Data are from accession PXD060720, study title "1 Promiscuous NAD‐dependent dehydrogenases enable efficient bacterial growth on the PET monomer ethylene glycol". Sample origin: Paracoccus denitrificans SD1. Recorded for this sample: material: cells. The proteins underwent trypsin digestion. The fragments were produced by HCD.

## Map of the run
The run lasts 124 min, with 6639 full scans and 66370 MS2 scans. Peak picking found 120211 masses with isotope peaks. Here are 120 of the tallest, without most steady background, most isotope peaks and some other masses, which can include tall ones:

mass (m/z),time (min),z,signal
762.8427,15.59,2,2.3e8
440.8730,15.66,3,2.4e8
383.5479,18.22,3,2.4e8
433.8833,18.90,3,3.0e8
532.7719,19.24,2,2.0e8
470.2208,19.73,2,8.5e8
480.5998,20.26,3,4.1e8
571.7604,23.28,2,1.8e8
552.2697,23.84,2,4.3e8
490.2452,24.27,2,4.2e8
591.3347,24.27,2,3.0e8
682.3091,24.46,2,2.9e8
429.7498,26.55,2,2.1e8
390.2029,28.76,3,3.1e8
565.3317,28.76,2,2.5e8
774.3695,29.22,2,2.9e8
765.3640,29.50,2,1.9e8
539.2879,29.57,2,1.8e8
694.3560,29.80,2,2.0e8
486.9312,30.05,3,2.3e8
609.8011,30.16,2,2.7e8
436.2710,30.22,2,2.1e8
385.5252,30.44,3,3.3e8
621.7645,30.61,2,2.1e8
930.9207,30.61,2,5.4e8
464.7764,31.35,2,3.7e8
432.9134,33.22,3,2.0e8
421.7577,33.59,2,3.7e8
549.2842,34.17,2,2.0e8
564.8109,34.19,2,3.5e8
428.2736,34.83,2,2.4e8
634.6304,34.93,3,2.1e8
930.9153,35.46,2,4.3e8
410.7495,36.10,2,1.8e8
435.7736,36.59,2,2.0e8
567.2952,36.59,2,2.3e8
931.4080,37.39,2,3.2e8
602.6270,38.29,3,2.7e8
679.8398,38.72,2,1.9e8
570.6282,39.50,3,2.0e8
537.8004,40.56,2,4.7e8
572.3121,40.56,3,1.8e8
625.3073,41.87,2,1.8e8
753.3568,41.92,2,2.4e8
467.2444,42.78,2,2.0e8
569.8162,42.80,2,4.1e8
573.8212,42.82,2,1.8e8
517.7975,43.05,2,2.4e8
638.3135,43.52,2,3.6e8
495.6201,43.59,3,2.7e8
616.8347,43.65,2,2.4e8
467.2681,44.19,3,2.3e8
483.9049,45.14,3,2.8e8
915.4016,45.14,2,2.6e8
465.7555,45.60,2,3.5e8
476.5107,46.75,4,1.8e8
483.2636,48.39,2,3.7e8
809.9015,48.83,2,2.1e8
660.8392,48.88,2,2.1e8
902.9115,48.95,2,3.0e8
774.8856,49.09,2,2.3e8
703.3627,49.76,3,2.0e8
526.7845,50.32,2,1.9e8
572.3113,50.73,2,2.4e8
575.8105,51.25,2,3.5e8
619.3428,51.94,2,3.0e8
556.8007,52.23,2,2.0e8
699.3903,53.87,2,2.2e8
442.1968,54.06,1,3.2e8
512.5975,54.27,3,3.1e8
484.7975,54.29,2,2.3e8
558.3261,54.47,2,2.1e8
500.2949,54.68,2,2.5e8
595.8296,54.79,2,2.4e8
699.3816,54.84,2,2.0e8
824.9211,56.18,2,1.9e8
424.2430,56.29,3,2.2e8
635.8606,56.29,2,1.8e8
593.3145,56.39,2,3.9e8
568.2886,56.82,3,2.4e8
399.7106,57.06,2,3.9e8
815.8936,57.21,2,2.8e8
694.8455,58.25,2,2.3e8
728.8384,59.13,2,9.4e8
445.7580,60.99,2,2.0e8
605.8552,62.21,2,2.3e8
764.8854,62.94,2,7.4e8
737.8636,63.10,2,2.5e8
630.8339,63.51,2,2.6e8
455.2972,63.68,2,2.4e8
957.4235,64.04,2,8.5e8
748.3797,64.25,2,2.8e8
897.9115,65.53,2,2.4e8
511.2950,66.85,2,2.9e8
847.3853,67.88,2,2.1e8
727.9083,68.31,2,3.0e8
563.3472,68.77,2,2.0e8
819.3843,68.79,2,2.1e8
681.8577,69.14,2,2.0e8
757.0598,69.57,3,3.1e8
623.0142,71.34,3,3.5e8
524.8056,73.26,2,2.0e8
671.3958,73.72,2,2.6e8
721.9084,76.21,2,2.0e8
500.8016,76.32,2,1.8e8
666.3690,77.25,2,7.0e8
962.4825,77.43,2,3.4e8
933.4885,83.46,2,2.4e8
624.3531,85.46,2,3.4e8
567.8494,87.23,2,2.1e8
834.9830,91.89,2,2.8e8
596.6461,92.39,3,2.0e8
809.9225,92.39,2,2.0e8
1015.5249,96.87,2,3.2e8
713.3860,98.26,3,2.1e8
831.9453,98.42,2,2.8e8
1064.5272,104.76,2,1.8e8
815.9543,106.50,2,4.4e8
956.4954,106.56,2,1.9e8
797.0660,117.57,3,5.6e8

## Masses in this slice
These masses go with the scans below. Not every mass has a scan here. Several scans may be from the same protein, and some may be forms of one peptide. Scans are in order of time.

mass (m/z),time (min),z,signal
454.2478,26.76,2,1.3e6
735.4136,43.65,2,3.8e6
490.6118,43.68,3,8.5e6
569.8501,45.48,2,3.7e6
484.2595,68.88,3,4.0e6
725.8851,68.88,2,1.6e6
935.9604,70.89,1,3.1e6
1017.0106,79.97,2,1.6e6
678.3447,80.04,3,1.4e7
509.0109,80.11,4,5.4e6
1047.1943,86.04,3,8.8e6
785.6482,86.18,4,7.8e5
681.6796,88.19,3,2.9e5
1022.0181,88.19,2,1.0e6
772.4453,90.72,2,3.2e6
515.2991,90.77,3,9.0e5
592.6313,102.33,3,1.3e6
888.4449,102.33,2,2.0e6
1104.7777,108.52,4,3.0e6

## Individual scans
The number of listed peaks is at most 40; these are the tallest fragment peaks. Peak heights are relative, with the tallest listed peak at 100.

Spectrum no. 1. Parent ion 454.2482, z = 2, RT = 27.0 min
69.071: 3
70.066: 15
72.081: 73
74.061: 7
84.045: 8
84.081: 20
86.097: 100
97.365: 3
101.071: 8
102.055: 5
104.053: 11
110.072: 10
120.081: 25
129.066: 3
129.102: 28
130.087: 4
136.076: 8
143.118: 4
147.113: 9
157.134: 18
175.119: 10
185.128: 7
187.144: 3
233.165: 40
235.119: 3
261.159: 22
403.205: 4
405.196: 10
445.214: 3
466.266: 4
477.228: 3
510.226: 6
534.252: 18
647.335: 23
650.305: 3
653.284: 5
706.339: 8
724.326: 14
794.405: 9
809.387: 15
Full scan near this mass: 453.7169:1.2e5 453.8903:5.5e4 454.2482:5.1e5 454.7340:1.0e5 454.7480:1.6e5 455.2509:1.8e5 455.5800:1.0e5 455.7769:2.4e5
Shortlist:
* IFIGSENK (very high)
Source protein: Heat-inducible transcription repressor HrcA (hrcA, A1AXY2)
Interpreted peaks:
ion	m/z
y1	147.11
y4	477.23
y5	534.25
y7	794.41
b2	261.16
b6	647.34
y1-H2O	129.10
y1-NH3	130.09
a2	233.17
immonium E-H2O	84.05
immonium K-NH3	84.08
immonium L/I	86.10
immonium E	102.06
immonium F	120.08

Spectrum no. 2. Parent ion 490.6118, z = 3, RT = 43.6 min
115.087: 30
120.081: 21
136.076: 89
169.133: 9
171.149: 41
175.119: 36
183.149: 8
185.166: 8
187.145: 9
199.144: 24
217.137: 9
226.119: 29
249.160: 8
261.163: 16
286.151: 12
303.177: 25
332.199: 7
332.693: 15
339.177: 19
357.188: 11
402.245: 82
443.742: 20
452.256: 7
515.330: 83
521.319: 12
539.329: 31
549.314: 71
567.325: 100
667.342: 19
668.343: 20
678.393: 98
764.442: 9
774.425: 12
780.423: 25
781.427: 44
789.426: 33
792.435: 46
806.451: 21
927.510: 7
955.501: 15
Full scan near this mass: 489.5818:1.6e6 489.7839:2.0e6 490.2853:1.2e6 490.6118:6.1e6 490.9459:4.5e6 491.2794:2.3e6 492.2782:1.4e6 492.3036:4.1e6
Shortlist:
* EARPLPQYLVQR (very high)
Source protein: Carbonic anhydrase (Pden_2705, A1B5J5)
Interpreted peaks:
ion	m/z
y1	175.12
y2	303.18
y3	402.25
y4	515.33
y5	678.39
y6	806.45
y7 2+	452.26
b3	357.19
b5	567.33
b6 2+	332.69
b7	792.44
b8	955.50
y2-NH3	286.15
y6-NH3	789.43
y7-NH3 2+	443.74
b3-H2O	339.18
b5-H2O	549.31
b7-H2O	774.43
a5	539.33
a7	764.44
a8	927.51
internal PQ	226.12
immonium Y	136.08

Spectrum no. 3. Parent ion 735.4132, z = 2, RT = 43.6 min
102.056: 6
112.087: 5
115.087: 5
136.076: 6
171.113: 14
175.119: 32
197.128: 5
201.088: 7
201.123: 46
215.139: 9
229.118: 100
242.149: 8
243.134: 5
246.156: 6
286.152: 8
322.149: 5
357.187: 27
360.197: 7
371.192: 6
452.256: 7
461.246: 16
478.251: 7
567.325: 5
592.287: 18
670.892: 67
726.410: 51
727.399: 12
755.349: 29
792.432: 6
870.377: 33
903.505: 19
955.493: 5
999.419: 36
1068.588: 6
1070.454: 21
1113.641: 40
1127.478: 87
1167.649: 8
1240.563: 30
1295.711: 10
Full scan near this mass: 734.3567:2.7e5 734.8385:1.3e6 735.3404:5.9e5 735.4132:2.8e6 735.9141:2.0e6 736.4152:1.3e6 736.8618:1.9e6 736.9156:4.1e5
Same neutral mass as scan 2, in a different charge state and at about the same time. Shared peaks include that scan's b3, b5, b7, b8, y1 and y7 2+.
Shortlist:
* EARPLPQYLVQR (very high)
Source protein: Carbonic anhydrase (Pden_2705, A1B5J5)
Interpreted peaks:
ion	m/z
y1	175.12
y7	903.51
y7 2+	452.26
y9	1113.64
y11 2+	670.89
b2	201.09
b3	357.19
b5	567.33
b7	792.43
b8	955.49
b8 2+	478.25
b9	1068.59
b10	1167.65
b11	1295.71
y2-NH3	286.15
a1	102.06
precursor-H2O 2+	726.41
immonium R-NH3	112.09
immonium Y	136.08

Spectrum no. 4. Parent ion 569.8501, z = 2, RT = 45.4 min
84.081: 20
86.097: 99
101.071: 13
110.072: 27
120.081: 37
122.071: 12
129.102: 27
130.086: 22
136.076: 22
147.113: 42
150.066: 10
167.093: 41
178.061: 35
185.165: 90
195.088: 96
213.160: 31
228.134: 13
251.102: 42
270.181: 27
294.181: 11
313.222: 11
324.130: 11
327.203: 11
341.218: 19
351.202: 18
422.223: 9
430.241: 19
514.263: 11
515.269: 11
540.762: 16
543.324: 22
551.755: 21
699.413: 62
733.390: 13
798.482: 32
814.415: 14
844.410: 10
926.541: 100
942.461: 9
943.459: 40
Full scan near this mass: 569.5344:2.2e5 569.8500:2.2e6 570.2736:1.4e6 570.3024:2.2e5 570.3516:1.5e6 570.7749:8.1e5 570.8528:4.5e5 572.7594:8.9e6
Shortlist:
* IVGAVGVIGPTR (very high)
Source protein: Heat-inducible transcription repressor HrcA (hrcA, A1AXY2)
Interpreted peaks:
ion	m/z
y4	430.24
y5	543.32
y7	699.41
y8	798.48
y10	926.54
b2	213.16
b3	270.18
b4	341.22
a2	185.17
a4	313.22
internal VGA	228.13
internal VGAV	327.20
immonium L/I	86.10

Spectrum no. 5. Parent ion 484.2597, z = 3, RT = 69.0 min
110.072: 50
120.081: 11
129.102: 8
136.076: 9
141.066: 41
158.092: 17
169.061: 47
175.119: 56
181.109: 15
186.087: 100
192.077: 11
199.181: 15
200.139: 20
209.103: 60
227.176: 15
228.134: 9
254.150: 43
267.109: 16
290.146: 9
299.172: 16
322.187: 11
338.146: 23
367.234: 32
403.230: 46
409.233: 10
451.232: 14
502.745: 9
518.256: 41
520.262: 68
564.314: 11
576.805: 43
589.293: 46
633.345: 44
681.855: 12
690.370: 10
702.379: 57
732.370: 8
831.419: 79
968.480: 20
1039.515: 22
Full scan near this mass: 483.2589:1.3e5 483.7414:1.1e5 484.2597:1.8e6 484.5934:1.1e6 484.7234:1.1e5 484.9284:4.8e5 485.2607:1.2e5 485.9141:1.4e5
Shortlist:
* ANLLAHELADLDR (very high)
Source protein: Heat-inducible transcription repressor HrcA (hrcA, A1AXY2)
Interpreted peaks:
ion	m/z
y1	175.12
y2	290.15
y3	403.23
y4	518.26
y5	589.29
y6	702.38
y7	831.42
y8	968.48
y9	1039.52
y9 2+	520.26
y10 2+	576.81
y11 2+	633.35
y12 2+	690.37
b2	186.09
b3	299.17
y12-NH3 2+	681.86
b2-NH3	169.06
b7-NH3	732.37
a2	158.09
internal AH-CO	181.11
internal LL-CO	199.18
internal NL-CO	200.14
internal AH	209.10
internal LL	227.18
internal NL	228.13
internal HE	267.11
internal LAH	322.19
internal AHE	338.15
internal LAHE	451.23
immonium H	110.07

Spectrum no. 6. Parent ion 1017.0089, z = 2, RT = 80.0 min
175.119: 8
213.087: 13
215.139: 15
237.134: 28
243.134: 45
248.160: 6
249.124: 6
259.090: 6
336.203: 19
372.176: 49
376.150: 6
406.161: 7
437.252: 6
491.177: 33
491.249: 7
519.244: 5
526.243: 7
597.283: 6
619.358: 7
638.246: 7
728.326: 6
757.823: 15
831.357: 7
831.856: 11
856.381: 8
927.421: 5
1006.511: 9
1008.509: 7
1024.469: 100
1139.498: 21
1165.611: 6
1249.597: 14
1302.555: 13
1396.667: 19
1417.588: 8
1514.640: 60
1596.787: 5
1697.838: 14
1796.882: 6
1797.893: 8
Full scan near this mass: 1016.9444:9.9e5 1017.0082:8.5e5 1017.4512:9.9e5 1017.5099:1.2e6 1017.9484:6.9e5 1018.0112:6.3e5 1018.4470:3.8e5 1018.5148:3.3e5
Shortlist:
* VHVTSIFGADTGEFFIHR (high)
Source protein: Carbonic anhydrase (Pden_2705, A1B5J5)
Interpreted peaks:
ion	m/z
y1	175.12
y8	1006.51
y11	1249.60
y12	1396.67
y14	1596.79
y15	1697.84
y16	1796.88
b2	237.13
b3	336.20
b4	437.25
b6-H2O	619.36
precursor-NH3 2+	1008.51
y16 isotope	1797.89

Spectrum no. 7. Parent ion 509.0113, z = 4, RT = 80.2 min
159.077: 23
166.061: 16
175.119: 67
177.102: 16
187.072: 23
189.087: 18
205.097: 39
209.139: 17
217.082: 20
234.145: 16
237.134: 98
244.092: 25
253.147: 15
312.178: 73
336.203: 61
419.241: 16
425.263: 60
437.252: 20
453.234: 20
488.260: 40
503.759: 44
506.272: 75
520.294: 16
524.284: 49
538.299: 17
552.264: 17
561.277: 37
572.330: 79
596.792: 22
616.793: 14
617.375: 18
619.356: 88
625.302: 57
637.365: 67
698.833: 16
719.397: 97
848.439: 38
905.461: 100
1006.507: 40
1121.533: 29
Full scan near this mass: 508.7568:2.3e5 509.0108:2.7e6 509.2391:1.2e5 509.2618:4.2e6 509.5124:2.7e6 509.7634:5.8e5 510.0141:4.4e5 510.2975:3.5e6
Same neutral mass as scan 6, at another charge and at about the same time. The peaks in common include scan 6's b2, b3, b4, y1 and y8.
Shortlist:
* VHVTSIFGADTGEFFIHR (very high)
Source protein: Carbonic anhydrase (Pden_2705, A1B5J5)
Interpreted peaks:
ion	m/z
y1	175.12
y2	312.18
y3	425.26
y4	572.33
y5	719.40
y6	848.44
y7	905.46
y7 2+	453.23
y8	1006.51
y8 2+	503.76
y9	1121.53
y9 2+	561.28
y10 2+	596.79
y11 2+	625.30
y12 2+	698.83
b2	237.13
b3	336.20
b4	437.25
b5	524.28
b6	637.37
y9-H2O 2+	552.26
y11-NH3 2+	616.79
b4-H2O	419.24
b5-H2O	506.27
b6-H2O	619.36
a2	209.14
internal TG	159.08
internal FG-CO	177.10
internal AD	187.07
internal TS	189.09
internal FG	205.10
internal DT	217.08
internal GAD	244.09

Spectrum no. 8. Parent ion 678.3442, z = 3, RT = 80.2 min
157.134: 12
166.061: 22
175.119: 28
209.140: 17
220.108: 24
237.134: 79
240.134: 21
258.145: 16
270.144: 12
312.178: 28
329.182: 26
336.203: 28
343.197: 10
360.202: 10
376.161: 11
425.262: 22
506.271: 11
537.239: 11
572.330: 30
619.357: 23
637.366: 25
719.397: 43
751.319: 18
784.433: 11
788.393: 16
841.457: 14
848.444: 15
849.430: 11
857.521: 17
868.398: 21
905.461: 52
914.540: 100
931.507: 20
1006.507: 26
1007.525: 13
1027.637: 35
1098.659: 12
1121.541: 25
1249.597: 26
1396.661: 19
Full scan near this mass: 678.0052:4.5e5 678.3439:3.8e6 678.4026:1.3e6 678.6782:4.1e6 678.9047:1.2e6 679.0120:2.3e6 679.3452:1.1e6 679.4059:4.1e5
The same neutral mass as scan 7, in a different charge state and at about the same time. Shared peaks include that scan's y2, y3, y4, y5, y6, y7, y8 and y9.
Shortlist:
* VHVTSIFGADTGEFFIHR (very high)
Source protein: Carbonic anhydrase (Pden_2705, A1B5J5)
Interpreted peaks:
ion	m/z
y1	175.12
y2	312.18
y3	425.26
y4	572.33
y5	719.40
y5 2+	360.20
y6	848.44
y7	905.46
y8	1006.51
y9	1121.54
y11	1249.60
y12	1396.66
b2	237.13
b3	336.20
b6	637.37
b7	784.43
b8	841.46
b5-H2O	506.27
b6-H2O	619.36
a2	209.14

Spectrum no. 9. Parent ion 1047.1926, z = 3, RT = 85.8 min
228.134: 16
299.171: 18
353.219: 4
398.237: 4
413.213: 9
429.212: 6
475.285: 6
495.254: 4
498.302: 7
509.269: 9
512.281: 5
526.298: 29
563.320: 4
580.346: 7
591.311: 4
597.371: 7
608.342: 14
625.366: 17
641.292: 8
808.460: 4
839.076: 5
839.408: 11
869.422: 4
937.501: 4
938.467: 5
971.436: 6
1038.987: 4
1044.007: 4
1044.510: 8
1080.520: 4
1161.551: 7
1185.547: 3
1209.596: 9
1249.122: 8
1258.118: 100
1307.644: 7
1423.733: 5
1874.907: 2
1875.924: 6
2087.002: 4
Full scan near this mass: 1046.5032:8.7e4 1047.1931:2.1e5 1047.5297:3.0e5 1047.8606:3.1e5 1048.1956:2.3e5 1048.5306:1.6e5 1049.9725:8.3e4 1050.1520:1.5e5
Shortlist:
* NIANLVPPYAPDGEQHGTSAAVEYAVNTLK (high)
Source protein: Carbonic anhydrase (Pden_2705, A1B5J5)
Interpreted peaks:
ion	m/z
y4	475.29
y7	808.46
y8	937.50
y14	1423.73
y20	2087.00
y20 2+	1044.01
y23 2+	1209.60
y24 2+	1258.12
y25 2+	1307.64
b2	228.13
b3	299.17
b4	413.21
b5	526.30
b6	625.37
b18	1874.91
y24-H2O 2+	1249.12
b5-NH3	509.27
b6-NH3	608.34
a5	498.30
a6	597.37
internal PPYA	429.21
internal PPYAPD	641.29
y20 2+ isotope	1044.51

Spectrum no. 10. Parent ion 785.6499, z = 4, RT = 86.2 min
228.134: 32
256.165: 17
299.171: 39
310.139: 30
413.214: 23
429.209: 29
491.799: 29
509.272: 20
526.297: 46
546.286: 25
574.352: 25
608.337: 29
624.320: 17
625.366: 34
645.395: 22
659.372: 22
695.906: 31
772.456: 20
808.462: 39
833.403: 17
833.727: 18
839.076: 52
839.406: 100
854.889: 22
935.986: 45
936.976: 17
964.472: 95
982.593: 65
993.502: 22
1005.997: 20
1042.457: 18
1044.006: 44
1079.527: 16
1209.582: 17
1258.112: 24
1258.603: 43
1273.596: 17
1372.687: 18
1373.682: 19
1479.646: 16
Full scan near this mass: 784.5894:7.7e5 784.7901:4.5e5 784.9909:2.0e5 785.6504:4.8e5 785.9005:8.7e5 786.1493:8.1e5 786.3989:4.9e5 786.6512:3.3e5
Same neutral mass as scan 9, in a different charge state and at about the same time. Shared peaks include scan 9's b3, b4, b5, b6, y7, y20 2+, y23 2+ and y24 2+.
Shortlist:
* NIANLVPPYAPDGEQHGTSAAVEYAVNTLK (high)
Source protein: Carbonic anhydrase (Pden_2705, A1B5J5)
Interpreted peaks:
ion	m/z
y5	574.35
y6	645.40
y7	808.46
y20 2+	1044.01
y21 2+	1079.53
y23 2+	1209.58
y24 2+	1258.11
y24 3+	839.08
b2	228.13
b3	299.17
b4	413.21
b5	526.30
b6	625.37
b5-NH3	509.27
b6-NH3	608.34
y24 3+ isotope	839.41

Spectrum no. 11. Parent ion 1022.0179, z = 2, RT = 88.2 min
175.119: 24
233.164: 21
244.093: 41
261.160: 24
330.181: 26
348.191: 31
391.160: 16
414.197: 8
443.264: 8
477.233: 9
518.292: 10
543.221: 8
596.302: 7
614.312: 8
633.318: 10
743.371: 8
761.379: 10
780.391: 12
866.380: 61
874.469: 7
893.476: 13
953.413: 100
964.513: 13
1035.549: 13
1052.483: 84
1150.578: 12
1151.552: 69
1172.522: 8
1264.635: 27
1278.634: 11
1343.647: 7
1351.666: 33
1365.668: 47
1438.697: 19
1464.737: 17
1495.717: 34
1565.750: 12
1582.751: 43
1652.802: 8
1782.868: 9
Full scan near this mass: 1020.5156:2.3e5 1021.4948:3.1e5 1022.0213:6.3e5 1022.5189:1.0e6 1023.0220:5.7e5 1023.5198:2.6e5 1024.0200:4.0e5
Shortlist:
* LFSLSGSSLVVSPYMNADR (very high)
Source protein: Heat-inducible transcription repressor HrcA (hrcA, A1AXY2)
Interpreted peaks:
ion	m/z
y1	175.12
y7	866.38
y8	953.41
y9	1052.48
y10	1151.55
y11	1264.64
y12	1351.67
y13	1438.70
y14	1495.72
y15	1582.75
y17	1782.87
b2	261.16
b3	348.19
b3-H2O	330.18
b4-H2O	443.26
b8-H2O	761.38
b9-H2O	874.47
a2	233.16

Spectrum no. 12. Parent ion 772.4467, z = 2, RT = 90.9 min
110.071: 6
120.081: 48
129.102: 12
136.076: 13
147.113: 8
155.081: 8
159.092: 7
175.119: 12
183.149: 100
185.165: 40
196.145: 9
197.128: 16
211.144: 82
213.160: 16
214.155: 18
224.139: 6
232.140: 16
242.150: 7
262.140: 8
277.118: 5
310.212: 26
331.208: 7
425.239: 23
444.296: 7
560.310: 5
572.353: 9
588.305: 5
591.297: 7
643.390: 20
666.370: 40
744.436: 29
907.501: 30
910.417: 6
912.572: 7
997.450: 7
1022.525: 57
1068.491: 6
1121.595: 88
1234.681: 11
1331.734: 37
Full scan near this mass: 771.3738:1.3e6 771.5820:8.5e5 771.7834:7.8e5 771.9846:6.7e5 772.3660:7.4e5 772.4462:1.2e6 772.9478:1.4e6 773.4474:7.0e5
Shortlist:
* IVPIVDYTAQLVGR (very high)
Source protein: Heat-inducible transcription repressor HrcA (hrcA, A1AXY2)
Interpreted peaks:
ion	m/z
y1	175.12
y2	232.14
y3	331.21
y4	444.30
y5	572.35
y6	643.39
y7	744.44
y8	907.50
y9	1022.53
y10	1121.60
y11	1234.68
y12	1331.73
y12 2+	666.37
b2	213.16
b3	310.21
a2	185.17
internal PI-CO	183.15
internal VP	197.13
internal PI	211.14
internal QL-CO	214.16
internal QL	242.15
internal PIVD	425.24
internal PIVDY	588.31
immonium Y	136.08

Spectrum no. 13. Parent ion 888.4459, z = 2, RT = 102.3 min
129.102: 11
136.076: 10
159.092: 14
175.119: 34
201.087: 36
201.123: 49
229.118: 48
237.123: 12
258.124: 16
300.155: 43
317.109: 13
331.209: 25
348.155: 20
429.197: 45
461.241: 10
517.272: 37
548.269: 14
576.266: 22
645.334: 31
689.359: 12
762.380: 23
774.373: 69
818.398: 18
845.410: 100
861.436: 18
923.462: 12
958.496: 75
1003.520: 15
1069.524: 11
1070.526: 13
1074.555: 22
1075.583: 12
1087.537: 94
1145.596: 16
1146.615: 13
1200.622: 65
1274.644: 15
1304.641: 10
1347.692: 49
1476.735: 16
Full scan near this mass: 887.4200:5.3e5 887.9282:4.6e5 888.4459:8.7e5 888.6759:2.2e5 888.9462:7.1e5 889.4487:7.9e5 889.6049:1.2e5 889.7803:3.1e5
Shortlist:
* DIAEFLELAEQGEGVR (very high)
Source protein: Heat-inducible transcription repressor HrcA (hrcA, A1AXY2)
Interpreted peaks:
ion	m/z
y1	175.12
y3	331.21
y5	517.27
y6	645.33
y7	774.37
y8	845.41
y9	958.50
y10	1087.54
y11	1200.62
y12	1347.69
y13	1476.74
b2	229.12
b3	300.16
b4	429.20
b5	576.27
b7	818.40
y10-H2O	1069.52
a2	201.12
a5	548.27
internal AE	201.09
internal AEF	348.16
internal IAEF	461.24
y10-H2O isotope	1070.53

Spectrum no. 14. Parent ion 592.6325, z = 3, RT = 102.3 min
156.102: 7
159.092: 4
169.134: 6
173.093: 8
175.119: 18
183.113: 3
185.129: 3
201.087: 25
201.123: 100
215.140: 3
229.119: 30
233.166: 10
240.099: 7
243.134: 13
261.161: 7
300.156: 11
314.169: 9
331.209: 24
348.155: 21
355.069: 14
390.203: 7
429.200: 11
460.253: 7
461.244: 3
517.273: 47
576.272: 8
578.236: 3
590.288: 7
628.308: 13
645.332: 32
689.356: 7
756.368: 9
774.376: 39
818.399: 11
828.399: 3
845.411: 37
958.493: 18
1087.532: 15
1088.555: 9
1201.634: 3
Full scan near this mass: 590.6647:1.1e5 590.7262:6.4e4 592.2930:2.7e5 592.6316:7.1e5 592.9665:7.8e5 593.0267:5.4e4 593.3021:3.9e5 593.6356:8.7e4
The same neutral mass as scan 13, at another charge and at about the same time. Shared peaks include scan 13's y1, y3, y5, y6, y7, y8, y9 and y10.
Shortlist:
* DIAEFLELAEQGEGVR (very high)
Source protein: Heat-inducible transcription repressor HrcA (hrcA, A1AXY2)
Interpreted peaks:
ion	m/z
y1	175.12
y3	331.21
y4	460.25
y5	517.27
y6	645.33
y7	774.38
y8	845.41
y9	958.49
y10	1087.53
b2	229.12
b3	300.16
b4	429.20
b5	576.27
b6	689.36
b7	818.40
y6-NH3	628.31
y6-H2O 2+	314.17
y7-H2O	756.37
y8-NH3	828.40
a2	201.12
internal AE-CO	173.09
internal IA	185.13
internal AE	201.09
internal LE-CO	215.14
internal FL-CO	233.17
internal LE	243.13
internal FL	261.16
internal AEF	348.16
internal EFL	390.20

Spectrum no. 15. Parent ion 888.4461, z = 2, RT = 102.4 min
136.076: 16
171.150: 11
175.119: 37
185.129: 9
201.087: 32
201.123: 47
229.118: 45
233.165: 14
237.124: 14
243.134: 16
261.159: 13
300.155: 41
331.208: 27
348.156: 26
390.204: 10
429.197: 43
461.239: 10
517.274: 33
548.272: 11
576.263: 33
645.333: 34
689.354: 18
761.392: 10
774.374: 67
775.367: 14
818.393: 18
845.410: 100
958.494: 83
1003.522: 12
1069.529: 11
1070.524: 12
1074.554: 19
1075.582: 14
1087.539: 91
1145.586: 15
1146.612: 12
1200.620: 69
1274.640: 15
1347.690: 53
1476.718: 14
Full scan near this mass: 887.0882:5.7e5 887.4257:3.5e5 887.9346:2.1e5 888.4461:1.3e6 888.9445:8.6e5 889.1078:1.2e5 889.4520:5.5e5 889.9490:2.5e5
Same precursor as scan 13 and at about the same time. The peaks in common include scan 13's y5, y6, y7, y8, y9, y10, y11 and y12.
Shortlist:
* DIAEFLELAEQGEGVR (very high)
Source protein: Heat-inducible transcription repressor HrcA (hrcA, A1AXY2)
Interpreted peaks:
ion	m/z
y1	175.12
y3	331.21
y5	517.27
y6	645.33
y7	774.37
y8	845.41
y9	958.49
y10	1087.54
y11	1200.62
y12	1347.69
b2	229.12
b3	300.16
b4	429.20
b5	576.26
b6	689.35
b7	818.39
y10-H2O	1069.53
a2	201.12
a5	548.27
internal IA	185.13
internal AE	201.09
internal FL-CO	233.17
internal LE	243.13
internal FL	261.16
internal AEF	348.16
internal EFL	390.20
internal IAEF	461.24
y10-H2O isotope	1070.52

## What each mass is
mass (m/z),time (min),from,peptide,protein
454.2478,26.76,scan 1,IFIGSENK,hrcA
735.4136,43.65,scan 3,EARPLPQYLVQR,Carbonic anhydrase (A1B5J5)
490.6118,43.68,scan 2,EARPLPQYLVQR,Carbonic anhydrase (A1B5J5)
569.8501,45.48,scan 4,IVGAVGVIGPTR,hrcA
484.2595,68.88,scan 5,ANLLAHELADLDR,hrcA
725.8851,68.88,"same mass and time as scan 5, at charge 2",ANLLAHELADLDR,hrcA
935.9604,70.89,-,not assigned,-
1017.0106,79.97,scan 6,VHVTSIFGADTGEFFIHR,Carbonic anhydrase (A1B5J5)
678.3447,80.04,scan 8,VHVTSIFGADTGEFFIHR,Carbonic anhydrase (A1B5J5)
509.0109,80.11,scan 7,VHVTSIFGADTGEFFIHR,Carbonic anhydrase (A1B5J5)
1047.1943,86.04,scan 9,NIANLVPPYAPDGEQHGTSAAVEYAVNTLK,Carbonic anhydrase (A1B5J5)
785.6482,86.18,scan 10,NIANLVPPYAPDGEQHGTSAAVEYAVNTLK,Carbonic anhydrase (A1B5J5)
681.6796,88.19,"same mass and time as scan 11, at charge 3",LFSLSGSSLVVSPYMNADR,hrcA
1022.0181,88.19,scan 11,LFSLSGSSLVVSPYMNADR,hrcA
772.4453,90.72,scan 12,IVPIVDYTAQLVGR,hrcA
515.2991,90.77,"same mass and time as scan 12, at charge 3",IVPIVDYTAQLVGR,hrcA
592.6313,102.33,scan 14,DIAEFLELAEQGEGVR,hrcA
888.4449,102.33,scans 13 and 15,DIAEFLELAEQGEGVR,hrcA
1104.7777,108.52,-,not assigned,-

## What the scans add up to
- Scans 1, 4, 5, 11, 12, 13, 14 and 15: 6 peptides of Heat-inducible transcription repressor HrcA (hrcA, A1AXY2). These scans cover residues 245-257, 270-312, 314-325 and 331-344 of its 351 residues.
- Scans 2, 3, 6, 7, 8, 9 and 10: 3 peptides of Carbonic anhydrase (Pden_2705, A1B5J5). These scans cover residues 3-14 and 52-99 of its 216 residues.